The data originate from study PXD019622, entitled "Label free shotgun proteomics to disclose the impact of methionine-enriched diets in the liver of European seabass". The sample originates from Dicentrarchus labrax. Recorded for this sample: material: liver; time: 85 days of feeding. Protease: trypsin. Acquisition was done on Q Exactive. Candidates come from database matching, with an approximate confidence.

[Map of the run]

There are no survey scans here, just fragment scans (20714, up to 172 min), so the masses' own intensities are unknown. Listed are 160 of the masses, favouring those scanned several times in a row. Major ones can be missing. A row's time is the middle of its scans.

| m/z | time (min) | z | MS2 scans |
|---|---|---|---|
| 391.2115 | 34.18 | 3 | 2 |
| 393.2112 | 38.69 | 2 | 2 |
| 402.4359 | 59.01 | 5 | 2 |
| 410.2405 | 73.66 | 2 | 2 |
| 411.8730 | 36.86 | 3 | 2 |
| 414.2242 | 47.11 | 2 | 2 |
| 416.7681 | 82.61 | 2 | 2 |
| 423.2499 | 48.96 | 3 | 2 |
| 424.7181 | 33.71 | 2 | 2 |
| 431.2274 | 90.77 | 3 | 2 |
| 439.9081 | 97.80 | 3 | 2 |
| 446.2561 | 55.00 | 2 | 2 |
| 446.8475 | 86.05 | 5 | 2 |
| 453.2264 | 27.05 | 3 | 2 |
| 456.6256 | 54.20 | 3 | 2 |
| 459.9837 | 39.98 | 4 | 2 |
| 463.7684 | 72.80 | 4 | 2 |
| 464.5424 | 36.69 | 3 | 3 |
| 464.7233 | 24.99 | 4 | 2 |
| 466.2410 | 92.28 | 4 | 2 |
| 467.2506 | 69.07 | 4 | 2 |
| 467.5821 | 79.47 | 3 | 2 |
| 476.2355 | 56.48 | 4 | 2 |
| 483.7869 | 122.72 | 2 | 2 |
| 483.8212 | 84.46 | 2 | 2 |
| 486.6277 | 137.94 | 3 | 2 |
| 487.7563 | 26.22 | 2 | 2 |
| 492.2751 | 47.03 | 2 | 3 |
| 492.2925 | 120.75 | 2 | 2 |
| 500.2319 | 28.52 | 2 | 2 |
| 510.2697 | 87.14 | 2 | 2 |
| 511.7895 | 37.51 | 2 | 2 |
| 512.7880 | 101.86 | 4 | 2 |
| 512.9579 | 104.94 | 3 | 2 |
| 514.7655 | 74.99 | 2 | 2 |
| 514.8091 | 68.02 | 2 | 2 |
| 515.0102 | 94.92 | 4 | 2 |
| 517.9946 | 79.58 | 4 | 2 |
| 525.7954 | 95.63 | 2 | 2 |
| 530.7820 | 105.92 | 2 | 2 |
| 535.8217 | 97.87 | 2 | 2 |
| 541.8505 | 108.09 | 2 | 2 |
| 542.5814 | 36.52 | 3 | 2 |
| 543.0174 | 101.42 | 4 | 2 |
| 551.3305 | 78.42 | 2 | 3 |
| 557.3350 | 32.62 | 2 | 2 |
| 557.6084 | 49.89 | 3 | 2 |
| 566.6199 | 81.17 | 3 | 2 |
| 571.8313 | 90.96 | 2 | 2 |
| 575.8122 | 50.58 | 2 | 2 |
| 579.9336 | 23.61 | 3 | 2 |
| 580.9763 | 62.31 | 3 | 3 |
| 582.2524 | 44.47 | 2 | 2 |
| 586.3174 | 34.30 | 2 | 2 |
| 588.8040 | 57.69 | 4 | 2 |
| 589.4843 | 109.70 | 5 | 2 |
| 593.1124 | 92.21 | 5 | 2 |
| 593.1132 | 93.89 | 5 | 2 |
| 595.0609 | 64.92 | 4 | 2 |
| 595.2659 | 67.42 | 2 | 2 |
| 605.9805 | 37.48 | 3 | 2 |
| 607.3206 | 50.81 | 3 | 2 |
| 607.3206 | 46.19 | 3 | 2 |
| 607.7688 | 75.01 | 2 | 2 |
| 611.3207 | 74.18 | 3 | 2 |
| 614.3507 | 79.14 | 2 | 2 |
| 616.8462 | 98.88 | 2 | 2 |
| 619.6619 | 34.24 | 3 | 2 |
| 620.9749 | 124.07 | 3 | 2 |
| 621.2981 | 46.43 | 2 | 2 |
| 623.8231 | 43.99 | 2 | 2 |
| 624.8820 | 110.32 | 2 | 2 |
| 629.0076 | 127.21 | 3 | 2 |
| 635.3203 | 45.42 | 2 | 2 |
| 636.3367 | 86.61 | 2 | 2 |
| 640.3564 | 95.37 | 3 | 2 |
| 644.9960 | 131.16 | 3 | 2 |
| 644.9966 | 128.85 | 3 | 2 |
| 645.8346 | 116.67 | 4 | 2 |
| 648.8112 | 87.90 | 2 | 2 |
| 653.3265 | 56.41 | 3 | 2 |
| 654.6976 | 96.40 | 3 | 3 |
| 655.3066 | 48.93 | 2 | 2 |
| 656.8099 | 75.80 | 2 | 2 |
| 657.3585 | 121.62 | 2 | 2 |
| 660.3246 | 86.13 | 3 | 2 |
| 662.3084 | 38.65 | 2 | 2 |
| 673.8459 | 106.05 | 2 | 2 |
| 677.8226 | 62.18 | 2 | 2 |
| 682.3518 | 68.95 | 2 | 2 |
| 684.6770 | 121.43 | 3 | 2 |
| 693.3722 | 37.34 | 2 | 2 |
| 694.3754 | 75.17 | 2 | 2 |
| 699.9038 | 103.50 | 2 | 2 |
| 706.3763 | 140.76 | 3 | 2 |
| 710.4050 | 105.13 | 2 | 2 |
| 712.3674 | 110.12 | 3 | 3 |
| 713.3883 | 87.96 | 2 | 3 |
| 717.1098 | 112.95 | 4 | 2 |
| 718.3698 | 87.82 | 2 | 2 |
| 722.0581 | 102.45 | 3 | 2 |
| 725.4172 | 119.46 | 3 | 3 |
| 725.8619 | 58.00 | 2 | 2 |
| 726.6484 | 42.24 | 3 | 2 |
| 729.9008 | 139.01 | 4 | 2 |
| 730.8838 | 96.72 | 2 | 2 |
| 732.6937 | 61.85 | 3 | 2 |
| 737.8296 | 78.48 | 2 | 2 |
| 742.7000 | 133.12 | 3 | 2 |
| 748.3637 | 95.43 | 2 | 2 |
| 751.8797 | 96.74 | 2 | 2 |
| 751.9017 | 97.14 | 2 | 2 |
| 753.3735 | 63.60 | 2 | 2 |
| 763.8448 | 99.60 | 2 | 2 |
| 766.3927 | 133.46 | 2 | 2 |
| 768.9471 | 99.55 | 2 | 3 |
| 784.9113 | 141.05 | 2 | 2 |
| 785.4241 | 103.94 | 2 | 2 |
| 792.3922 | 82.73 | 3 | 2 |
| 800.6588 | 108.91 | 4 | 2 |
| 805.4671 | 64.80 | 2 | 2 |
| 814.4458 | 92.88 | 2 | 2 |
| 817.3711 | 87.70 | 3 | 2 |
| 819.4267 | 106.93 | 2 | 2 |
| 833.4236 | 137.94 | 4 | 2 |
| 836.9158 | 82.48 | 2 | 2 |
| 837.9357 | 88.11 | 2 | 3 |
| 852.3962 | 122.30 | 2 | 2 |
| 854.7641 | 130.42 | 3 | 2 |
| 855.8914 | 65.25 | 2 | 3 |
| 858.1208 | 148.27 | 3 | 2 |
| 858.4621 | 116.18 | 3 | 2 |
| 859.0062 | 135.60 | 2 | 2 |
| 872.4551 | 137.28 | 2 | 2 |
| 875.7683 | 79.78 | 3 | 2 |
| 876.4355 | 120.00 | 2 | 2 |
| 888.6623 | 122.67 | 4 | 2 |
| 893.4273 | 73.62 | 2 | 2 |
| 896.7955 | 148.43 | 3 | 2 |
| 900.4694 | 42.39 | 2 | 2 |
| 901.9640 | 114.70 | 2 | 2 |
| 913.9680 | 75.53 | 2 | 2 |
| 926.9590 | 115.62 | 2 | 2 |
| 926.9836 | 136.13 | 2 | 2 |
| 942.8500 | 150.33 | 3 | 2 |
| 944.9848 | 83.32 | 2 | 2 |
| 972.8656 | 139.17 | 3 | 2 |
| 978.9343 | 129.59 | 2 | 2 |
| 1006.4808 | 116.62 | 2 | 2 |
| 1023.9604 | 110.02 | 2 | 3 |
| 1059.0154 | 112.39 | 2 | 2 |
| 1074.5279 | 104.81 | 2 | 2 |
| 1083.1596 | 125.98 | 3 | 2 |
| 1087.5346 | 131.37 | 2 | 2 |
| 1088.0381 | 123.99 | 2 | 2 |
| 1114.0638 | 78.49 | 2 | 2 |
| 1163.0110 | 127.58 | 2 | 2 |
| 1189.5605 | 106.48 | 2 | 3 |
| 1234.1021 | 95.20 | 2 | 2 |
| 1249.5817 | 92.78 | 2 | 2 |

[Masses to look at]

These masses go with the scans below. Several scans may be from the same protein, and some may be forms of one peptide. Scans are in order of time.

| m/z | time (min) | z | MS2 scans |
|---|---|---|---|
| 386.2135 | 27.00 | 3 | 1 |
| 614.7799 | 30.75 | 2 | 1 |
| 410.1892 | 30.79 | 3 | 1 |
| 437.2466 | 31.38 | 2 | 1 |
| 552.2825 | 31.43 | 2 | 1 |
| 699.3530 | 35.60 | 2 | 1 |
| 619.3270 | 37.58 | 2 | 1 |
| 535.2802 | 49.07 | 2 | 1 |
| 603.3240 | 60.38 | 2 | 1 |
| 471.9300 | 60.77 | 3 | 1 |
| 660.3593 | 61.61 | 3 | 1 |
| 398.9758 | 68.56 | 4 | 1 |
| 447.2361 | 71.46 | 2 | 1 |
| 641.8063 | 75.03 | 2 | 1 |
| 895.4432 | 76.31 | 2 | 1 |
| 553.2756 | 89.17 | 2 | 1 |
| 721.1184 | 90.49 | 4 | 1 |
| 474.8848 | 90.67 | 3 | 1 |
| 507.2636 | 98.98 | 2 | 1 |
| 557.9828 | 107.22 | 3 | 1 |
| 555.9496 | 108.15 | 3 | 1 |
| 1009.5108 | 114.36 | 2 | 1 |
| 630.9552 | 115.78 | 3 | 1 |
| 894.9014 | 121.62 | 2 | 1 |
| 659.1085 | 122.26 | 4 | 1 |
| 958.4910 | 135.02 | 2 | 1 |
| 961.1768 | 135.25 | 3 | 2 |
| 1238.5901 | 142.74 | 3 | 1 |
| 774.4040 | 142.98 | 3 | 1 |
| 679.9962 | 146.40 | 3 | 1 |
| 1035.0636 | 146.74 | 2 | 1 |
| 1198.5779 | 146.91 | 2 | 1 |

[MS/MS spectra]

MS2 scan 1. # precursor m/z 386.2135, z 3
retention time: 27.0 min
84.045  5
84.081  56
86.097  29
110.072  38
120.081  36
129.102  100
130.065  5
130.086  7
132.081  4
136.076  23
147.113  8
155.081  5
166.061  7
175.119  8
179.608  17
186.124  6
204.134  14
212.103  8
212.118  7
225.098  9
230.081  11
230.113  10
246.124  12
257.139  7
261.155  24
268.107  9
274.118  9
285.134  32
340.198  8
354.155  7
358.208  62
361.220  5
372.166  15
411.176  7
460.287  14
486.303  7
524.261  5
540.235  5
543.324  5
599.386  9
Best candidate: FHSWLKPGGK 0.99
Source protein: phosphoethanolamine N-methyltransferase (pmt, A0A8C4F0C1)
Fragment ions: {"y1": 147.113, "y2": 204.134, "y3": 261.155, "y4": 358.208, "y4²⁺": 179.608, "y5": 486.303, "y6": 599.386, "b2": 285.134, "b3": 372.166, "y1-H2O": 129.102, "y1-NH3": 130.086, "y2-H2O": 186.124, "y4-H2O": 340.198, "b3-H2O": 354.155, "b4-H2O": 540.235, "a2": 257.139, "internal-PG": 155.081, "internal-PGG": 212.103, "internal-HS": 225.098, "internal-SW-CO": 246.124, "internal-SW": 274.118, "internal-HSW": 411.176, "internal-HSWL": 524.261, "immonium K-NH3": 84.081, "immonium L/I": 86.097, "immonium H": 110.072, "immonium F": 120.081}

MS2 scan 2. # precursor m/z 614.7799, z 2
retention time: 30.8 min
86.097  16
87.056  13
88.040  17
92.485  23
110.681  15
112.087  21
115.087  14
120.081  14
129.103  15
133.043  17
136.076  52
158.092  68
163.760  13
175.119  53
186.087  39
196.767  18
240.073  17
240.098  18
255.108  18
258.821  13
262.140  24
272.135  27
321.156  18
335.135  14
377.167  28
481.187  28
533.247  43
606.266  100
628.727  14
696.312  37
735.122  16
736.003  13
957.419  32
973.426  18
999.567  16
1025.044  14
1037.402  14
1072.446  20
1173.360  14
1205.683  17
Best candidate: RDFNPTC[Carbamidomethyl]YR 0.99
Source protein: phosphoethanolamine N-methyltransferase (pmt, A0A8C4F0C1)
Fragment ions: {"y1": 175.119, "y5": 696.312, "y7": 957.419, "y8": 1072.446, "b2": 272.135, "b4": 533.247, "y1-NH3": 158.092, "y2-NH3": 321.156, "y3-NH3": 481.187, "b2-NH3": 255.108, "b8-NH3": 1037.402, "prec-NH3²⁺": 606.266, "immonium N": 87.056, "immonium D": 88.040, "immonium R-NH3": 112.087, "immonium F": 120.081, "immonium C(cam)": 133.043, "immonium Y": 136.076}

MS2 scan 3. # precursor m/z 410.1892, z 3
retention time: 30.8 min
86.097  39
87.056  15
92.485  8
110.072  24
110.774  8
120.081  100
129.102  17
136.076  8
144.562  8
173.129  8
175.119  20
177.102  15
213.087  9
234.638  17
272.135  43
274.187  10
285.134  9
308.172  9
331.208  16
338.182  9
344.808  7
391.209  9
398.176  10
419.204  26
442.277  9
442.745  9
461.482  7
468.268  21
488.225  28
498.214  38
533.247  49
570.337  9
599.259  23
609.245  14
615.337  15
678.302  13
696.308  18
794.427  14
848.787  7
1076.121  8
Same neutral mass as scan 2, in a different charge state and at about the same time. The peaks in common include scan 2's b2, b4, y1 and y5.
Best candidate: RDFNPTC[Carbamidomethyl]YR 0.99
Source protein: phosphoethanolamine N-methyltransferase (pmt, A0A8C4F0C1)
Fragment ions: {"y1": 175.119, "y2": 338.182, "y3": 498.214, "y4": 599.259, "y5": 696.308, "b2": 272.135, "b3": 419.204, "b4": 533.247, "y5-H2O": 678.302, "a3": 391.209, "immonium N": 87.056, "immonium F": 120.081, "immonium Y": 136.076}

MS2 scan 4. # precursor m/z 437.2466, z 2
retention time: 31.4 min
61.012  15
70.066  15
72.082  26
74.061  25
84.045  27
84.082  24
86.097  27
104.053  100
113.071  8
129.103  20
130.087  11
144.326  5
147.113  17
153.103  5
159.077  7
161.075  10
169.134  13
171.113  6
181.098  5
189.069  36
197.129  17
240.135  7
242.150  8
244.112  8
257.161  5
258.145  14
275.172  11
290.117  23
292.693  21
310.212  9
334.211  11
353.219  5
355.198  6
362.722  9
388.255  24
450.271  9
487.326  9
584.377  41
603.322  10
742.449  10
Best candidate: MGTPVLQK 0.99
Source protein: phosphoenolpyruvate carboxykinase (GTP) (pck2, A0A8C4DW15)
Fragment ions: {"y1": 147.113, "y2": 275.172, "y3": 388.255, "y4": 487.326, "y5": 584.377, "y5²⁺": 292.693, "y7": 742.449, "b2": 189.069, "b3": 290.117, "y1-H2O": 129.103, "y1-NH3": 130.087, "y2-H2O": 257.161, "y2-NH3": 258.145, "y6-H2O²⁺": 334.211, "y7-H2O²⁺": 362.722, "a2": 161.075, "internal-GT": 159.077, "internal-PV-CO": 169.134, "internal-PV": 197.129, "internal-LQ": 242.150, "internal-PVL": 310.212, "internal-GTPV": 355.198, "immonium P": 70.066, "immonium V": 72.082, "immonium T": 74.061, "immonium Q-NH3": 84.045, "immonium K-NH3": 84.082, "immonium L/I": 86.097, "immonium M": 104.053}

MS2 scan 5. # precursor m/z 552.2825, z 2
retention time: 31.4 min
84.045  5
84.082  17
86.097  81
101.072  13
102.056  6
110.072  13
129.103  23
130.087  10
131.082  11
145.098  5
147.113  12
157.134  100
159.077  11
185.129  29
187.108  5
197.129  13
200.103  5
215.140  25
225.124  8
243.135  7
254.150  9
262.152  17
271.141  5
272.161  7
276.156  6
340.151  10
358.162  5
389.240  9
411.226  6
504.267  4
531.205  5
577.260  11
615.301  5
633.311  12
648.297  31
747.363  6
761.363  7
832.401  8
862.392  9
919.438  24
Best candidate: ALSAQEDLEK 0.99
Source protein: FERM domain-containing protein (LOC127378892, A0A8C4ILA5)
Fragment ions: {"y1": 147.113, "y2": 276.156, "y3": 389.240, "y4": 504.267, "y5": 633.311, "y6": 761.363, "y7": 832.401, "y8": 919.438, "b2": 185.129, "b3": 272.161, "y1-H2O": 129.103, "y1-NH3": 130.087, "y5-H2O": 615.301, "b3-H2O": 254.150, "a2": 157.134, "internal-SA-CO": 131.082, "internal-SA": 159.077, "internal-AQ": 200.103, "internal-LE-CO": 215.140, "internal-LE-H2O": 225.124, "internal-LE": 243.135, "internal-EDL-H2O": 340.151, "internal-EDL": 358.162, "immonium E-H2O": 84.045, "immonium K-NH3": 84.082, "immonium L/I": 86.097, "immonium Q": 101.072, "immonium E": 102.056}

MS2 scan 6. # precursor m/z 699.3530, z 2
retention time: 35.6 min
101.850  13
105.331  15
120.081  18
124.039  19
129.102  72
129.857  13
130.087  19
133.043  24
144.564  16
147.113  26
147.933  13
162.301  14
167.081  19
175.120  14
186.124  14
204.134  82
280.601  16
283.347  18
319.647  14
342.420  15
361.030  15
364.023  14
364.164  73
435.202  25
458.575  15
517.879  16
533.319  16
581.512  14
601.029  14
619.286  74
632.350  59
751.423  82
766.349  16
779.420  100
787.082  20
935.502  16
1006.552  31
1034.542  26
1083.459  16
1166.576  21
Best candidate: RYVAAAFPSAC[Carbamidomethyl]GK 0.99
Source protein: phosphoenolpyruvate carboxykinase (GTP) (pck2, A0A8C4DW15)
Fragment ions: {"y1": 147.113, "y2": 204.134, "y3": 364.164, "y4": 435.202, "y6": 619.286, "y7": 766.349, "b6": 632.350, "b7": 779.420, "b10": 1034.542, "y1-H2O": 129.102, "y1-NH3": 130.087, "y2-H2O": 186.124, "a7": 751.423, "a10": 1006.552, "immonium F": 120.081, "immonium C(cam)": 133.043}

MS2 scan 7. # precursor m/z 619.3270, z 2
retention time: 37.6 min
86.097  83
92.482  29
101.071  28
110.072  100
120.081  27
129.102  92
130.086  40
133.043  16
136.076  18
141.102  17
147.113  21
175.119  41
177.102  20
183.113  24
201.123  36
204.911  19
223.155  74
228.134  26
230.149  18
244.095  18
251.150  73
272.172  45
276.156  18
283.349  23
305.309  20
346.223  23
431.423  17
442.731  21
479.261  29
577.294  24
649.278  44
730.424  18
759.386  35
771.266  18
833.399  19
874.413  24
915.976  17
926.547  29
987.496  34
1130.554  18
Best candidate: HLIDPASVEEK 0.99
Source protein: Isoleucine--tRNA ligase, cytoplasmic (iars1, A0A8C4EP23)
Fragment ions: {"y1": 147.113, "y2": 276.156, "y7": 759.386, "y8": 874.413, "y9": 987.496, "b2": 251.150, "b4": 479.261, "y1-H2O": 129.102, "y1-NH3": 130.086, "b3-H2O": 346.223, "a2": 223.155, "immonium L/I": 86.097, "immonium H": 110.072}

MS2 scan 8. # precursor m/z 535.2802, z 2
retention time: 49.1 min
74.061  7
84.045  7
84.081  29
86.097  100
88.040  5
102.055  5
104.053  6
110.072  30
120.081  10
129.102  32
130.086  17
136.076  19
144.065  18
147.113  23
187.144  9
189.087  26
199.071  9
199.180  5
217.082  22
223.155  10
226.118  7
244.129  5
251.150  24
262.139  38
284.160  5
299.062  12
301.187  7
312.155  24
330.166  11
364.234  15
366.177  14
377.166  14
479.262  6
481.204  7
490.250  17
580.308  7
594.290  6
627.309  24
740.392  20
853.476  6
Best candidate: DTILHIDDK 0.99
Source protein: phosphoethanolamine N-methyltransferase (pmt, A0A8C4F0C1)
Fragment ions: {"y1": 147.113, "y2": 262.139, "y3": 377.166, "y4": 490.250, "y5": 627.309, "y6": 740.392, "y7": 853.476, "b2": 217.082, "b3": 330.166, "b5": 580.308, "y1-H2O": 129.102, "y1-NH3": 130.086, "y2-H2O": 244.129, "b2-H2O": 199.071, "b3-H2O": 312.155, "a1": 88.040, "a2": 189.087, "internal-LH-CO": 223.155, "internal-LH": 251.150, "internal-ILH": 364.234, "internal-HID": 366.177, "internal-LHID": 479.262, "internal-HIDD": 481.204, "immonium T": 74.061, "immonium K-NH3": 84.081, "immonium L/I": 86.097, "immonium H": 110.072}

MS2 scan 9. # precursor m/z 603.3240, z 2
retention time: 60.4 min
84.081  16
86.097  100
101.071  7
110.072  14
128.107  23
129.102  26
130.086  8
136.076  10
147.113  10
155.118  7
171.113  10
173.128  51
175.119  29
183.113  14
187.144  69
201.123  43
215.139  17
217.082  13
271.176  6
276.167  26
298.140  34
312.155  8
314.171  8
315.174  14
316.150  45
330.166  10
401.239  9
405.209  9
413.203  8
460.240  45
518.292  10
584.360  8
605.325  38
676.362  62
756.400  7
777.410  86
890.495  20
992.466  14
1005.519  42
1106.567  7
Best candidate: VTDLTASLETR 0.99
Source protein: LIM zinc-binding domain-containing protein (LOC127372487, A0A8P4KHH5)
Fragment ions: {"y1": 175.119, "y2": 276.167, "y3": 405.209, "y4": 518.292, "y5": 605.325, "y6": 676.362, "y7": 777.410, "y8": 890.495, "y9": 1005.519, "y10": 1106.567, "b2": 201.123, "b3": 316.150, "b2-H2O": 183.113, "b3-H2O": 298.140, "a2": 173.128, "internal-LT-CO": 187.144, "internal-LT": 215.139, "internal-TD": 217.082, "internal-TDL-H2O": 312.155, "internal-TDL": 330.166, "immonium L/I": 86.097}

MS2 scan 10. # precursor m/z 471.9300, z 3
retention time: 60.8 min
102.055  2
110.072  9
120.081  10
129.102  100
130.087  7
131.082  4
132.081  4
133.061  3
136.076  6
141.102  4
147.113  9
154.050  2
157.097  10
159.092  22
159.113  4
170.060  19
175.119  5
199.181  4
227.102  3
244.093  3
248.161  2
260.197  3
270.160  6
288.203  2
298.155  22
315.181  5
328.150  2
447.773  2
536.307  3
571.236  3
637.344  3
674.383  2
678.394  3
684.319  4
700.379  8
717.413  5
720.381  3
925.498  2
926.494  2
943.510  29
Best candidate: GVWKPETNELLK 0.99
Source protein: Transmembrane protein 38B (tmem38b, A0A8C4GE83)
Fragment ions: {"y1": 147.113, "y2": 260.197, "y6": 717.413, "y8": 943.510, "y9²⁺": 536.307, "b2": 157.097, "y1-NH3": 130.087, "y8-H2O": 925.498, "a2": 129.102, "a3": 315.181, "internal-PE": 227.102, "internal-NE": 244.093, "internal-PET": 328.150, "internal-PETNE": 571.236, "internal-PETNEL": 684.319, "immonium E": 102.055, "immonium W": 159.092, "y8-H2O 13C": 926.494}

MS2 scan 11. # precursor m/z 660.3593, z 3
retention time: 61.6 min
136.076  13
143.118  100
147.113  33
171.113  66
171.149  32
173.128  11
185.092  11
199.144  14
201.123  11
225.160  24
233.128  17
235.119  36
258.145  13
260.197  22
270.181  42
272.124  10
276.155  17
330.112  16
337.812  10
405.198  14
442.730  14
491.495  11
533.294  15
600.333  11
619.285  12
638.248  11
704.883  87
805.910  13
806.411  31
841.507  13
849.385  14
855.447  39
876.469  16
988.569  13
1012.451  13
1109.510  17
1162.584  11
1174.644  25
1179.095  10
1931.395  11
Best candidate: GLVVSDPHWKDIVKEEK 0.99
Source protein: Chitinase domain-containing protein 1 (chid1, A0A8C4EY49)
Fragment ions: {"y1": 147.113, "y2": 276.155, "y3": 405.198, "y4": 533.294, "y8": 988.569, "y9": 1174.644, "y11²⁺": 704.883, "y13²⁺": 805.910, "y14²⁺": 855.447, "b2": 171.113, "b3": 270.181, "y2-H2O": 258.145, "a2": 143.118, "internal-VV-CO": 171.149, "internal-VV": 199.144, "internal-PH": 235.119}

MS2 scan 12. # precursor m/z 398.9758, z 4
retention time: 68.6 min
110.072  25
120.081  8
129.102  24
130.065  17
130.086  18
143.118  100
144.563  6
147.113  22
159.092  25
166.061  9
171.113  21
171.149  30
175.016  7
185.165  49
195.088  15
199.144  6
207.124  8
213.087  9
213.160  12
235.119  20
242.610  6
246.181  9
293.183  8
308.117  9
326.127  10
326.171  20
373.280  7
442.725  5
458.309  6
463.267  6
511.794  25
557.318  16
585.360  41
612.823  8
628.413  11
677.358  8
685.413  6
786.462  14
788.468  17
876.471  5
Relative to scan 11, the neutral mass is about 386.18 Da lighter. Shared peaks include scan 11's b2 and y1. Shifted by that mass, divided by the ion's charge: scan 11's y9 to 788.468 (y6 here), y11²⁺ to 511.794 (y8²⁺ here), y13²⁺ to 612.823 (y10²⁺ here).
Best candidate: GLVVSDPHWKDIVK 0.99
Source protein: Chitinase domain-containing protein 1 (chid1, A0A8C4EY49)
Fragment ions: {"y1": 147.113, "y2": 246.181, "y6": 788.468, "y7²⁺": 463.267, "y8²⁺": 511.794, "y10²⁺": 612.823, "b2": 171.113, "y1-H2O": 129.102, "y1-NH3": 130.086, "y5-NH3": 585.360, "y5-NH3²⁺": 293.183, "a2": 143.118, "internal-VV-CO": 171.149, "internal-LV-CO": 185.165, "internal-VV": 199.144, "internal-PH-CO": 207.124, "internal-DP": 213.087, "internal-LV": 213.160, "internal-PH": 235.119, "immonium H": 110.072, "immonium W": 159.092}

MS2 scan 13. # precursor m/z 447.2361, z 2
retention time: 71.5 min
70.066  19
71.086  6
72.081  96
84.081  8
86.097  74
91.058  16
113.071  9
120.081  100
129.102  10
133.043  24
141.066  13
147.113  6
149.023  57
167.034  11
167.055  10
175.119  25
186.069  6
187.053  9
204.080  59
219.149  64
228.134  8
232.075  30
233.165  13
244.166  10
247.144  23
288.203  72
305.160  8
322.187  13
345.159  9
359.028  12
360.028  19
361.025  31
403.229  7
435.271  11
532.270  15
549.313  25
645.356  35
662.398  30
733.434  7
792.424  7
Best candidate: C[Carbamidomethyl]ALNIFR 0.99
Source protein: 26S proteasome non-ATPase regulatory subunit 2 (A0A8C4GVS0)
Fragment ions: {"y1": 175.119, "y2": 322.187, "y3": 435.271, "y4": 549.313, "y5": 662.398, "y6": 733.434, "b2": 232.075, "b3": 345.159, "y2-NH3": 305.160, "a1": 133.043, "a2": 204.080, "internal-LN": 228.134, "immonium L/I": 86.097, "immonium F": 120.081}
Another precursor seems to contribute: VFIEDLR, charge 2, m/z 446.25; its peaks: b2 247.144, y2 288.203, y3 403.229, y4 532.270, y5 645.356, y6 792.424

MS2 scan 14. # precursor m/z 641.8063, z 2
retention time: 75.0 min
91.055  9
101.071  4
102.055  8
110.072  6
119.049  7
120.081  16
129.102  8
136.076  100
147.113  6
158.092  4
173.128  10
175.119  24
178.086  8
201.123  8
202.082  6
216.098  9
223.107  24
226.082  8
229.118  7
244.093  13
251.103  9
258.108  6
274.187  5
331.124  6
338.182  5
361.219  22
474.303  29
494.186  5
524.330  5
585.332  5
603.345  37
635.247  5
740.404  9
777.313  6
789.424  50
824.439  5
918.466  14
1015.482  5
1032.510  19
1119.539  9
Best candidate: YSNEWEISVR 0.99
Source protein: Isoleucine--tRNA ligase, cytoplasmic (iars1, A0A8C4EP23)
Fragment ions: {"y1": 175.119, "y2": 274.187, "y3": 361.219, "y4": 474.303, "y5": 603.345, "y6": 789.424, "y7": 918.466, "y8": 1032.510, "y9": 1119.539, "b2": 251.103, "b4": 494.186, "y1-NH3": 158.092, "y5-H2O": 585.332, "y8-NH3": 1015.482, "a2": 223.107, "internal-IS-CO": 173.128, "internal-IS": 201.123, "internal-SN": 202.082, "internal-NE-CO": 216.098, "internal-NE-H2O": 226.082, "internal-NE": 244.093, "internal-SNE": 331.124, "immonium E": 102.055, "immonium Y": 136.076}

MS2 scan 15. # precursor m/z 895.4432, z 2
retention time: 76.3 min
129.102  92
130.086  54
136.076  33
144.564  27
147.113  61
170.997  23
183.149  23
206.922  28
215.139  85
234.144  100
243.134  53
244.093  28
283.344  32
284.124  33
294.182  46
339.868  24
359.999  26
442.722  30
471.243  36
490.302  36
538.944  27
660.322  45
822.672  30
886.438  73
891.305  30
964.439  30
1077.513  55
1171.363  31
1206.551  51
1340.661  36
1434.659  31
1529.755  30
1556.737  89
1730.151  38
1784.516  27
Best candidate: ELLDLELRDGGESESK 0.99
Source protein: Glutamate decarboxylase-like protein 1 (LOC127367357, A0A8C4ERH6)
Fragment ions: {"y1": 147.113, "y2": 234.144, "y9": 964.439, "y10": 1077.513, "y11": 1206.551, "y12²⁺": 660.322, "y13": 1434.659, "b2": 243.134, "b4": 471.243, "b12": 1340.661, "b14": 1556.737, "y1-H2O": 129.102, "y1-NH3": 130.086, "y14-H2O": 1529.755, "a2": 215.139, "prec-H2O²⁺": 886.438, "internal-GGE": 244.093}

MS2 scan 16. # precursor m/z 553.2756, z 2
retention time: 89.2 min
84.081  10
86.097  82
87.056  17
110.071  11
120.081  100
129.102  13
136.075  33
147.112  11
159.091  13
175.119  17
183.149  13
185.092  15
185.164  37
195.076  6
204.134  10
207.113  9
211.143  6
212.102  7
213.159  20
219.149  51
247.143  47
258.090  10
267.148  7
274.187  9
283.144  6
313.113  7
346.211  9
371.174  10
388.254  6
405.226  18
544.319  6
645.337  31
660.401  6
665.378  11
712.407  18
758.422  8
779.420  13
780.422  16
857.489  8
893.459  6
Best candidate: DPNNLFMVR 0.99
Source protein: 26S proteasome non-ATPase regulatory subunit 2 (A0A8C4GVS0)
Fragment ions: {"y1": 175.119, "y2": 274.187, "y3": 405.226, "y5": 665.378, "y6": 779.420, "y7": 893.459, "b2-H2O": 195.076, "a2": 185.092, "immonium L/I": 86.097, "immonium N": 87.056, "immonium F": 120.081}

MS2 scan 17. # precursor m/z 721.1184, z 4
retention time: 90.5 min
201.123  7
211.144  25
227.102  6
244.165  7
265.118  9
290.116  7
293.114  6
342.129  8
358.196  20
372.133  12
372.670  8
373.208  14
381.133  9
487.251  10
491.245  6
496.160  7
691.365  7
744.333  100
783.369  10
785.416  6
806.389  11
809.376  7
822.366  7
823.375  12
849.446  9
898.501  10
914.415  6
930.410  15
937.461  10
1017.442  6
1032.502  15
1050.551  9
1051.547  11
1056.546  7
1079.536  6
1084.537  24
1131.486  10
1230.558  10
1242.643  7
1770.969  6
Best candidate: C[Carbamidomethyl]Q[Ammonia-loss]HSLGRPLPLKAPLVNSWPC[Carbamidomethyl]NPEK 0.35 or none of these 0.65
Source protein: phosphoenolpyruvate carboxykinase (GTP) (pck2, A0A8C4DW15), if the peptide is right
Fragment ions: {"y3": 373.208, "y4": 487.251, "y6": 744.333, "y6²⁺": 372.670, "y7": 930.410, "y8": 1017.442, "y9": 1131.486, "y10": 1230.558, "b4": 496.160, "b7": 822.366, "b9": 1032.502, "b11": 1242.643, "a3": 381.133, "internal-SL": 201.123, "internal-PL": 211.144, "internal-PE": 227.102, "internal-PC[Carbamidomethyl]N": 372.133}

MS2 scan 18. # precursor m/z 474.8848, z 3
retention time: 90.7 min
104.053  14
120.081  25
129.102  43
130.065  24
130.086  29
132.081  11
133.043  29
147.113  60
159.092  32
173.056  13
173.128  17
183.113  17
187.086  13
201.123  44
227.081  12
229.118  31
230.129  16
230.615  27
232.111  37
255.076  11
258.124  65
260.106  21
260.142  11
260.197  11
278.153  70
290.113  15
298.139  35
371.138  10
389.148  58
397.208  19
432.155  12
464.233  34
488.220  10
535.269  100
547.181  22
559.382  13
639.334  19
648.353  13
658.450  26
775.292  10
Best candidate: VEC[Carbamidomethyl]VGDDIAWMK 0.99
Source protein: phosphoenolpyruvate carboxykinase (GTP) (pck2, A0A8C4DW15)
Fragment ions: {"y1": 147.113, "y2": 278.153, "y3": 464.233, "y4": 535.269, "y5": 648.353, "b2": 229.118, "b3": 389.148, "b4": 488.220, "b7": 775.292, "y1-H2O": 129.102, "y1-NH3": 130.086, "y2-H2O": 260.142, "b3-H2O": 371.138, "a2": 201.123, "internal-GD": 173.056, "internal-AW-CO": 230.129, "internal-C[Carbamidomethyl]V-CO": 232.111, "internal-AW": 258.124, "internal-C[Carbamidomethyl]V": 260.106, "internal-C[Carbamidomethyl]VGD": 432.155, "immonium M": 104.053, "immonium C(cam)": 133.043, "immonium W": 159.092}

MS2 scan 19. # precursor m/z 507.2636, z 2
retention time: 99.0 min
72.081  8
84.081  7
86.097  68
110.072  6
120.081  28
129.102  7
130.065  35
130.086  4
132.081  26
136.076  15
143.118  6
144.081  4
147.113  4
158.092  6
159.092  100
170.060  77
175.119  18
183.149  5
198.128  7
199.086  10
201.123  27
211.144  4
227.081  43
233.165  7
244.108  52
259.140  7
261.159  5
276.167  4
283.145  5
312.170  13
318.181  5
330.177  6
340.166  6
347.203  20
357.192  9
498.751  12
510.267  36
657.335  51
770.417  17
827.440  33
Best candidate: WGLFYATR 0.99
Source protein: phosphoethanolamine N-methyltransferase (pmt, A0A8C4F0C1)
Fragment ions: {"y1": 175.119, "y2": 276.167, "y3": 347.203, "y4": 510.267, "y5": 657.335, "y6": 770.417, "y7": 827.440, "b2": 244.108, "b3": 357.192, "y1-NH3": 158.092, "y2-NH3": 259.140, "y3-NH3": 330.177, "prec-NH3²⁺": 498.751, "internal-LF-CO": 233.165, "internal-LF": 261.159, "internal-GLF": 318.181, "immonium L/I": 86.097, "immonium F": 120.081, "immonium Y": 136.076, "immonium W": 159.092}

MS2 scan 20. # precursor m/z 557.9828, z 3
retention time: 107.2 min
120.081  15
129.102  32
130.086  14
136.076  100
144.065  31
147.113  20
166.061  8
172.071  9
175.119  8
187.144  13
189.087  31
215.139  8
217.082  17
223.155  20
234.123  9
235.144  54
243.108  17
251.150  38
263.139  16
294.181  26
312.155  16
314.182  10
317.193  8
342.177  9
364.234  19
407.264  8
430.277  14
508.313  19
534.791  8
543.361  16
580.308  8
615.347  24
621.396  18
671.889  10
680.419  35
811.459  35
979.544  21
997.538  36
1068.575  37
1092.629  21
Against scan 8, the neutral mass is about 602.38 Da heavier. The peaks in common include scan 8's b2, b5 and y1. Moved by the same mass: scan 8's y3 to 979.544 (y8 here), y4 to 1092.629 (y9 here).
Best candidate: DTILHIDDKLTLFK 0.99
Source protein: phosphoethanolamine N-methyltransferase (pmt, A0A8C4F0C1)
Fragment ions: {"y1": 147.113, "y2": 294.181, "y3": 407.264, "y4": 508.313, "y5": 621.396, "y8": 979.544, "y9": 1092.629, "y10²⁺": 615.347, "y11²⁺": 671.889, "b2": 217.082, "b5": 580.308, "y1-H2O": 129.102, "y1-NH3": 130.086, "b3-H2O": 312.155, "a2": 189.087, "internal-ILH": 364.234, "immonium F": 120.081}
Another precursor seems to contribute: VYAGNVAWMHLLAAR, charge 3, m/z 557.96; its peaks: y1 175.119, b2 263.139, y3 317.193, y4 430.277, y5 543.361, y6 680.419, y7 811.459, y8 997.538, y9 1068.575

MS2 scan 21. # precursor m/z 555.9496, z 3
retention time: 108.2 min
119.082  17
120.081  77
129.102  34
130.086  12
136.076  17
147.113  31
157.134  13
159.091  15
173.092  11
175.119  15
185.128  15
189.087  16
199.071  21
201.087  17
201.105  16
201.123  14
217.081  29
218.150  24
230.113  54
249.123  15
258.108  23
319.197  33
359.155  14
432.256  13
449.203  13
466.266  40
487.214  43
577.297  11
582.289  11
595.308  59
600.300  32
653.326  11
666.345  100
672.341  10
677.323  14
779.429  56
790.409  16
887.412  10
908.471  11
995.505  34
Best candidate: TQEQLASELAEFTAK 0.99
Source protein: FERM domain-containing protein (LOC127378892, A0A8C4ILA5)
Fragment ions: {"y1": 147.113, "y2": 218.150, "y3": 319.197, "y4": 466.266, "y5": 595.308, "y6": 666.345, "y7": 779.429, "y8": 908.471, "y9": 995.505, "b2": 230.113, "b3": 359.155, "b4": 487.214, "b5": 600.300, "b8": 887.412, "y1-H2O": 129.102, "y1-NH3": 130.086, "y2-NH3": 201.123, "y5-H2O": 577.297, "b5-H2O": 582.289, "b6-H2O": 653.326, "internal-LA-CO": 157.134, "internal-TA": 173.092, "internal-LA": 185.128, "internal-SE-CO": 189.087, "internal-SE-H2O": 199.071, "internal-AE": 201.087, "internal-SE": 217.081, "internal-FT": 249.123, "internal-QE": 258.108, "internal-AEFT": 449.203, "immonium F": 120.081}

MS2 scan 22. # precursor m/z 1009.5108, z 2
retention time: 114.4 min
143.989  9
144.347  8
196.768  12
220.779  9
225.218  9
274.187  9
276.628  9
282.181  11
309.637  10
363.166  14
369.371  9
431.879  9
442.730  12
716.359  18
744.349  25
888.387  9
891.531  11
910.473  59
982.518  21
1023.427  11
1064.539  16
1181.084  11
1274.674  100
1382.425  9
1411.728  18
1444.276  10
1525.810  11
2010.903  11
Best candidate: FSQMLHPIFEEASNIVR 0.90
Source protein: Endoplasmic reticulum protein 44 (erp44, A0A8P4G6L3)
Fragment ions: {"y2": 274.187, "y9": 1064.539, "y11": 1274.674, "y12": 1411.728, "b3": 363.166, "b6": 744.349, "a6": 716.359}

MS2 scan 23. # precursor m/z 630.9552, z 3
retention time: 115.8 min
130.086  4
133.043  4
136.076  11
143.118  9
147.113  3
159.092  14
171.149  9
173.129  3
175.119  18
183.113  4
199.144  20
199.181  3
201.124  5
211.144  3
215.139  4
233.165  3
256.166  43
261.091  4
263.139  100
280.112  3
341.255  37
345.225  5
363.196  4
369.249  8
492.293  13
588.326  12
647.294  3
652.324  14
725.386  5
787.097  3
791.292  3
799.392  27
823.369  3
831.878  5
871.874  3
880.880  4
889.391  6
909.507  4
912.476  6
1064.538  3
Best candidate: MEGNTEESTLFC[Carbamidomethyl]FAVR 0.90
Source protein: Clathrin heavy chain (cltca, A0A8P4G7Q3)
Fragment ions: {"y1": 175.119, "y3": 345.225, "y4": 492.293, "y5": 652.324, "y6": 799.392, "y7": 912.476, "b2": 261.091, "b7": 791.292, "immonium C(cam)": 133.043}

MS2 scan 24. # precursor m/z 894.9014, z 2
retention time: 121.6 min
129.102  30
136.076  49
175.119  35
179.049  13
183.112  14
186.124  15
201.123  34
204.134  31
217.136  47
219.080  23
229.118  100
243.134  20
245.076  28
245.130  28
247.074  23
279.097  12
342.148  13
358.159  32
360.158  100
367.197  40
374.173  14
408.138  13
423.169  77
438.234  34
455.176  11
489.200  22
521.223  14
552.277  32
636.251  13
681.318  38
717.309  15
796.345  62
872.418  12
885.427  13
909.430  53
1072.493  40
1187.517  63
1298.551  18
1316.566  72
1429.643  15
Best candidate: LDMLEDYIDENAYGK 0.99
Source protein: 26S proteasome non-ATPase regulatory subunit 2 (A0A8C4GVS0)
Fragment ions: {"y2": 204.134, "y3": 367.197, "y4": 438.234, "y5": 552.277, "y6": 681.318, "y7": 796.345, "y8": 909.430, "y9": 1072.493, "y10": 1187.517, "y11": 1316.566, "y12": 1429.643, "b2": 229.118, "b3": 360.158, "b6": 717.309, "y1-H2O": 129.102, "y2-H2O": 186.124, "y11-H2O": 1298.551, "b3-H2O": 342.148, "a2": 201.123, "internal-ML-CO": 217.136, "internal-DM-CO": 219.080, "internal-LE": 243.134, "internal-ED": 245.076, "internal-ML": 245.130, "internal-DM": 247.074, "internal-DY": 279.097, "internal-LED": 358.159, "internal-MLE": 374.173, "internal-EDY": 408.138, "internal-DMLE": 489.200, "internal-LEDY": 521.223, "immonium Y": 136.076}

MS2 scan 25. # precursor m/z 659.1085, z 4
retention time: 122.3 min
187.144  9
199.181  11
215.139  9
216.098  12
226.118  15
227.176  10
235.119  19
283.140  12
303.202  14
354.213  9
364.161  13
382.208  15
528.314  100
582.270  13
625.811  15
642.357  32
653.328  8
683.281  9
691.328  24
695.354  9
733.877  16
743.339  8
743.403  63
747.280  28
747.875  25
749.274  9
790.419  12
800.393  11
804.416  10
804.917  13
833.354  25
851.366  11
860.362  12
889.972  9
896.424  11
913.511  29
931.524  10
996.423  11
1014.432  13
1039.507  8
Best candidate: IAKDEGWLAEHMLILGITNPQGVK 0.90
Source protein: phosphoenolpyruvate carboxykinase (GTP) (pck2, A0A8C4DW15)
Fragment ions: {"y3": 303.202, "y5": 528.314, "y6": 642.357, "y7": 743.403, "y9": 913.511, "b7": 800.393, "b11²⁺": 625.811, "b12²⁺": 691.328, "b13²⁺": 747.875, "b14²⁺": 804.416, "internal-IT-CO": 187.144, "internal-LI-CO": 199.181, "internal-IT": 215.139, "internal-TN": 216.098, "internal-PQ": 226.118, "internal-LI": 227.176, "internal-PQG": 283.140, "internal-PQGV": 382.208, "b14²⁺ 13C": 804.917}

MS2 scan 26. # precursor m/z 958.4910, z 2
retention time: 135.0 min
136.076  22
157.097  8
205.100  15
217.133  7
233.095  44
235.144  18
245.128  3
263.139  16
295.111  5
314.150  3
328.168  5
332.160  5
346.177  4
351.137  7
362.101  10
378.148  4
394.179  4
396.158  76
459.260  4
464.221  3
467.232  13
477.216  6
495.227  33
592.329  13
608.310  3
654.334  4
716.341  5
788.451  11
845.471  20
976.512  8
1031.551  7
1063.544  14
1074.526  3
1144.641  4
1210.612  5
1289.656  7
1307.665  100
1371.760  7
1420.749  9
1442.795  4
Best candidate: TMYVIPFSMGPVGSTLSK via the M+1 peak 0.99
Source protein: phosphoenolpyruvate carboxykinase (GTP) (pck2, A0A8C4DW15)
Fragment ions: {"y6": 592.329, "y8": 788.451, "y9": 845.471, "y10": 976.512, "y11": 1063.544, "y12": 1210.612, "y13": 1307.665, "y13²⁺": 654.334, "y14": 1420.749, "b2": 233.095, "b3": 396.158, "b4": 495.227, "b5": 608.310, "y13-H2O": 1289.656, "b3-H2O": 378.148, "b4-H2O": 477.216, "a2": 205.100, "a4": 467.232, "internal-VG": 157.097, "internal-PF-CO": 217.133, "internal-YV-CO": 235.144, "internal-PF": 245.128, "internal-YV": 263.139, "internal-MY": 295.111, "internal-PFS-H2O": 314.150, "internal-PFS": 332.160, "internal-MYV": 394.179, "immonium Y": 136.076}

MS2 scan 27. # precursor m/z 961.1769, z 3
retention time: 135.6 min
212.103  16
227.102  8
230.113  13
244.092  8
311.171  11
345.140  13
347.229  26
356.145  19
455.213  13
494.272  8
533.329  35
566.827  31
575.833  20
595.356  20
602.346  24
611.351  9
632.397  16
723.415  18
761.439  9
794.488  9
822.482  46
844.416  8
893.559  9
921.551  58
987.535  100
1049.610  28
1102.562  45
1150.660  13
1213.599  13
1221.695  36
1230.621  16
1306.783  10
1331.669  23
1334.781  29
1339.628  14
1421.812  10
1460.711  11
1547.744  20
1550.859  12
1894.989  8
Best candidate: RPLIDQVVQTALSETQDPEEVSVTVK 0.99
Source protein: Clathrin heavy chain (cltca, A0A8P4G7Q3)
Fragment ions: {"y3": 347.229, "y5": 533.329, "y6": 632.397, "y7": 761.439, "y9": 987.535, "y9²⁺": 494.272, "y10": 1102.562, "y11": 1230.621, "y12": 1331.669, "y13": 1460.711, "y14": 1547.744, "b5": 595.356, "b6": 723.415, "b7": 822.482, "b8": 921.551, "b9": 1049.610, "b10": 1150.660, "b10²⁺": 575.833, "b11": 1221.695, "b11²⁺": 611.351, "b12": 1334.781, "b13": 1421.812, "b14": 1550.859, "b17": 1894.989, "y11-NH3": 1213.599, "b10-H2O²⁺": 566.827, "b11-H2O²⁺": 602.346, "a7": 794.488, "a8": 893.559, "a12": 1306.783, "internal-QT-H2O": 212.103, "internal-PE": 227.102, "internal-QT": 230.113, "internal-DQ": 244.092, "internal-TQD": 345.140, "internal-PEE": 356.145, "internal-PEEV": 455.213}

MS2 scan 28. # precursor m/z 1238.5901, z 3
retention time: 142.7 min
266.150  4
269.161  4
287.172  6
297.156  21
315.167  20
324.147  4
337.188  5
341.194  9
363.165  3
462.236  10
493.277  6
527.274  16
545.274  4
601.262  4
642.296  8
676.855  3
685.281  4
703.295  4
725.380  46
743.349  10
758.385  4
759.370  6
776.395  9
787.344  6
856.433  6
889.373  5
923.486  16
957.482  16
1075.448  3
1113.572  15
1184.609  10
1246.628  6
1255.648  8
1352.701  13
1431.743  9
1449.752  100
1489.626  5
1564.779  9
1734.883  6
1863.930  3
Best candidate: NTVFTNVGETSDGGVWWEGLDPPAAGVTLTDWHGK 0.99
Source protein: phosphoenolpyruvate carboxykinase (GTP) (pck2, A0A8C4DW15)
Fragment ions: {"y3": 341.194, "y4": 527.274, "y5": 642.296, "y6": 743.349, "y7": 856.433, "y8": 957.482, "y10": 1113.572, "y11": 1184.609, "y12": 1255.648, "y13": 1352.701, "y13²⁺": 676.855, "y14": 1449.752, "y14²⁺": 725.380, "y15": 1564.779, "y17": 1734.883, "y18": 1863.930, "b3": 315.167, "b4": 462.236, "b7": 776.395, "y14-H2O": 1431.743, "b3-H2O": 297.156, "b5-H2O": 545.274, "b7-H2O": 758.385, "b7-NH3": 759.370, "a3": 287.172, "internal-PPA": 266.150, "internal-WH": 324.147, "internal-PPAA": 337.188, "internal-FTN": 363.165, "internal-PPAAGV": 493.277}

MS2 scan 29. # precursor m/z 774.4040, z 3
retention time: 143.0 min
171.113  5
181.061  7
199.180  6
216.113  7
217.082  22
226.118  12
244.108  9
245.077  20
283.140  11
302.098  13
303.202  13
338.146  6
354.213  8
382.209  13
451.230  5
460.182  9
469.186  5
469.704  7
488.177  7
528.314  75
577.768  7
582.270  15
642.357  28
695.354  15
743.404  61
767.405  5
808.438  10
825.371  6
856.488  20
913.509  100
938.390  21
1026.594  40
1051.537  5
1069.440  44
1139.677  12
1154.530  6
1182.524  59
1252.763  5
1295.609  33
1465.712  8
Against scan 25, this peptide measures about 312.21 Da lighter. Shared peaks include that scan's y3, y5, y6, y7 and y9. Moved by the same mass, divided by the ion's charge: scan 25's b7 to 488.177 (b4 here), b11²⁺ to 469.704 (b8²⁺ here).
Best candidate: DEGWLAEHMLILGITNPQGVK 0.99
Source protein: phosphoenolpyruvate carboxykinase (GTP) (pck2, A0A8C4DW15)
Fragment ions: {"y3": 303.202, "y5": 528.314, "y6": 642.357, "y7": 743.404, "y8": 856.488, "y9": 913.509, "y10": 1026.594, "y11": 1139.677, "y12": 1252.763, "b2": 245.077, "b3": 302.098, "b4": 488.177, "b8²⁺": 469.704, "b9": 1069.440, "b10": 1182.524, "b11": 1295.609, "b13": 1465.712, "a2": 217.082, "a4": 460.182, "a10": 1154.530, "internal-LG": 171.113, "internal-GW-CO": 216.113, "internal-PQ": 226.118, "internal-GW": 244.108, "internal-PQG": 283.140, "internal-AEH": 338.146, "internal-PQGV": 382.209, "internal-LAEH": 451.230, "internal-AEHM": 469.186}

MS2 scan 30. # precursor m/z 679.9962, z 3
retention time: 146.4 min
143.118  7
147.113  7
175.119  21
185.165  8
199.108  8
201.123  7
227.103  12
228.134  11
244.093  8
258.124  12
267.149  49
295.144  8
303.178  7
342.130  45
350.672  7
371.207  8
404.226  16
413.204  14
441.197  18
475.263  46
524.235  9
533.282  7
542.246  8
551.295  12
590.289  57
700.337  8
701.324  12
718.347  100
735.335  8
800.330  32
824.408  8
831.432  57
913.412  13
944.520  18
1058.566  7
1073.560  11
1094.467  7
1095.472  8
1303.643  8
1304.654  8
Best candidate: FFPEDVTEELIQDATQR 0.99
Source protein: a variant or close relative of FERM domain-containing protein (LOC127378892, A0A8C4ILA5)
Fragment ions: {"y1": 175.119, "y2": 303.178, "y3": 404.226, "y4": 475.263, "y5": 590.289, "y6": 718.347, "y7": 831.432, "y8": 944.520, "y9": 1073.560, "y11": 1303.643, "b2": 295.144, "b6": 735.335, "b9": 1094.467, "y6-H2O": 700.337, "y6-NH3": 701.324, "y6-H2O²⁺": 350.672, "a2": 267.149, "internal-PE-CO": 199.108, "internal-VT": 201.123, "internal-PE": 227.103, "internal-QD": 244.093, "internal-PED": 342.130, "internal-PEDV": 441.197, "internal-PEDVT": 542.246, "b9 13C": 1095.472, "y11 13C": 1304.654}

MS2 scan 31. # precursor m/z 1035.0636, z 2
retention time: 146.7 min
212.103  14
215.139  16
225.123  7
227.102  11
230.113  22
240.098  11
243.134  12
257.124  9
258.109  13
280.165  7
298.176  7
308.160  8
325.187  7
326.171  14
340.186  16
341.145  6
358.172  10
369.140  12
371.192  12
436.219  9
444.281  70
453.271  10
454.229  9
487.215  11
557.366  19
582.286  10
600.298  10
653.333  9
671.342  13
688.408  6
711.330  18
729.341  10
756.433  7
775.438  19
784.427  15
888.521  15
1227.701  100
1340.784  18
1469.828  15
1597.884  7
Best candidate: ELTQQELPEILSMLPSLK 0.99
Source protein: phosphoethanolamine N-methyltransferase (pmt, A0A8C4F0C1)
Fragment ions: {"y4": 444.281, "y5": 557.366, "y6": 688.408, "y7": 775.438, "y8": 888.521, "y11": 1227.701, "y12": 1340.784, "y13": 1469.828, "y14": 1597.884, "b2": 243.134, "b5": 600.298, "b6": 729.341, "b2-H2O": 225.123, "b3-H2O": 326.171, "b4-H2O": 454.229, "b5-H2O": 582.286, "b6-H2O": 711.330, "a2": 215.139, "internal-TQ-H2O": 212.103, "internal-PE": 227.102, "internal-TQ": 230.113, "internal-QE-H2O": 240.098, "internal-QQ": 257.124, "internal-QE": 258.109, "internal-LPS-H2O": 280.165, "internal-LPS": 298.176, "internal-ELP": 340.186, "internal-TQQ": 358.172, "internal-QEL": 371.192, "internal-LPEI": 453.271, "internal-TQQE": 487.215, "internal-PEILSM": 671.342}

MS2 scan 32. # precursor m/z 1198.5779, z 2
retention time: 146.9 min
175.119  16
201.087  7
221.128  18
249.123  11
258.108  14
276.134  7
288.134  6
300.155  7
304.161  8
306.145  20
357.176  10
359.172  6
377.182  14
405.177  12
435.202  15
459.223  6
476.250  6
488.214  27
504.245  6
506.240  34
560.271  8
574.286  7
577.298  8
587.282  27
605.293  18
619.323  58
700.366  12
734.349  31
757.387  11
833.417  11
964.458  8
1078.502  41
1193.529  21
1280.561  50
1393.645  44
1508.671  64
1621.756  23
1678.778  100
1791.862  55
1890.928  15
Best candidate: TFGAEVLGLDLSDNMVDIAMER 0.99
Source protein: phosphoethanolamine N-methyltransferase (pmt, A0A8C4F0C1)
Fragment ions: {"y1": 175.119, "y2": 304.161, "y3": 435.202, "y4": 506.240, "y5": 619.323, "y6": 734.349, "y7": 833.417, "y8": 964.458, "y9": 1078.502, "y10": 1193.529, "y11": 1280.561, "y12": 1393.645, "y13": 1508.671, "y14": 1621.756, "y15": 1678.778, "y16": 1791.862, "b2": 249.123, "b3": 306.145, "b4": 377.182, "b6": 605.293, "b18": 1890.928, "b3-H2O": 288.134, "b4-H2O": 359.172, "b5-H2O": 488.214, "b6-H2O": 587.282, "b7-H2O": 700.366, "b8-H2O": 757.387, "a2": 221.128, "a6": 577.298, "internal-AE": 201.087, "internal-GAE": 258.108, "internal-FGA": 276.134, "internal-AEV": 300.155, "internal-GAEV": 357.176, "internal-FGAE": 405.177}

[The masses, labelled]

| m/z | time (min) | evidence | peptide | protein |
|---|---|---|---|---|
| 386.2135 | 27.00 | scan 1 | FHSWLKPGGK | pmt |
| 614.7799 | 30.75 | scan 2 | RDFNPTC[Carbamidomethyl]YR | pmt |
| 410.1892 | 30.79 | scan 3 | RDFNPTC[Carbamidomethyl]YR | pmt |
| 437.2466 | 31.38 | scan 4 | MGTPVLQK | pck2 |
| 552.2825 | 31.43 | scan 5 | ALSAQEDLEK | FERM domain-containing protein (A0A8C4ILA5) |
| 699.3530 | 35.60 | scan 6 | RYVAAAFPSAC[Carbamidomethyl]GK | pck2 |
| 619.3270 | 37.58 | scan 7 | HLIDPASVEEK | iars1 |
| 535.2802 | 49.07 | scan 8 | DTILHIDDK | pmt |
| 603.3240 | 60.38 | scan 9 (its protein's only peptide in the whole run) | VTDLTASLETR | LIM zinc-binding domain-containing protein (A0A8P4KHH5) (rests on one peptide) |
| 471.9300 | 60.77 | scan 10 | GVWKPETNELLK | tmem38b |
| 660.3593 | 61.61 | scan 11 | GLVVSDPHWKDIVKEEK | chid1 |
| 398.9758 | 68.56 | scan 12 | GLVVSDPHWKDIVK | chid1 |
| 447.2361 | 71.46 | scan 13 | C[Carbamidomethyl]ALNIFR | 26S proteasome non-ATPase regulatory subunit 2 (A0A8C4GVS0) |
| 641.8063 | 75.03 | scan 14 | YSNEWEISVR | iars1 |
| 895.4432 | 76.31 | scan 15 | ELLDLELRDGGESESK | Glutamate decarboxylase-like protein 1 (A0A8C4ERH6) |
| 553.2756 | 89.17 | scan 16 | DPNNLFMVR | 26S proteasome non-ATPase regulatory subunit 2 (A0A8C4GVS0) |
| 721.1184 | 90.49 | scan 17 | C[Carbamidomethyl]Q[Ammonia-loss]HSLGRPLPLKAPLVNSWPC[Carbamidomethyl]NPEK (only a guess) | pck2, if the peptide is right |
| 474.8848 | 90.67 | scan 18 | VEC[Carbamidomethyl]VGDDIAWMK | pck2 |
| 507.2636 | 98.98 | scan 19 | WGLFYATR | pmt |
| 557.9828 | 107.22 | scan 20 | DTILHIDDKLTLFK | pmt |
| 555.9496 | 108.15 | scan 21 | TQEQLASELAEFTAK | FERM domain-containing protein (A0A8C4ILA5) |
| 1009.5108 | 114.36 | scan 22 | FSQMLHPIFEEASNIVR | erp44 |
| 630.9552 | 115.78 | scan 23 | MEGNTEESTLFC[Carbamidomethyl]FAVR | cltca |
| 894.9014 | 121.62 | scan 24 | LDMLEDYIDENAYGK | 26S proteasome non-ATPase regulatory subunit 2 (A0A8C4GVS0) |
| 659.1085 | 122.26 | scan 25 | IAKDEGWLAEHMLILGITNPQGVK | pck2 |
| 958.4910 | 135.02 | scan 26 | TMYVIPFSMGPVGSTLSK via the M+1 peak | pck2 |
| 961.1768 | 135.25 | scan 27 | RPLIDQVVQTALSETQDPEEVSVTVK | cltca |
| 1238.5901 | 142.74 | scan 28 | NTVFTNVGETSDGGVWWEGLDPPAAGVTLTDWHGK | pck2 |
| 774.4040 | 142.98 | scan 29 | DEGWLAEHMLILGITNPQGVK | pck2 |
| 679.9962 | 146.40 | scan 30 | FFPEDVTEELIQDATQR | a variant or close relative of FERM domain-containing protein (A0A8C4ILA5) |
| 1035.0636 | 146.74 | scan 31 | ELTQQELPEILSMLPSLK | pmt |
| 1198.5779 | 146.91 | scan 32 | TFGAEVLGLDLSDNMVDIAMER | pmt |

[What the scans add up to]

- Scans 1, 2, 3, 8, 19, 20, 31 and 32: 7 peptides of phosphoethanolamine N-methyltransferase (pmt, A0A8C4F0C1). These scans cover residues 36-53, 167-175, 307-328, 361-374, 376-385 and 488-495 of its 496 residues.
- Scans 4, 6, 18, 25, 26, 28 and 29: 7 peptides of phosphoenolpyruvate carboxykinase (GTP) (pck2, A0A8C4DW15). These scans cover residues 167-184, 205-212, 284-320, 335-346 and 384-418 of its 655 residues. Scan 17 may belong here too.
- Scans 5, 21 and 30: 3 peptides of FERM domain-containing protein (LOC127378892, A0A8C4ILA5) or of its close relatives.
- Scans 7 and 14: 2 peptides of Isoleucine--tRNA ligase, cytoplasmic (iars1, A0A8C4EP23). These scans cover residues 127-136 and 782-792 of its 1223 residues.
- Scans 11 and 12: 2 peptides of Chitinase domain-containing protein 1 (chid1, A0A8C4EY49). These scans cover residues 47-63 of its 386 residues.
- Scans 13, 16 and 24: 3 peptides of 26S proteasome non-ATPase regulatory subunit 2 (A0A8C4GVS0). These scans cover residues 197-211, 234-240 and 740-748 of its 893 residues.
- Scans 23 and 27: 2 peptides of Clathrin heavy chain (cltca, A0A8P4G7Q3). These scans cover residues 206-221 and 968-993 of its 1685 residues.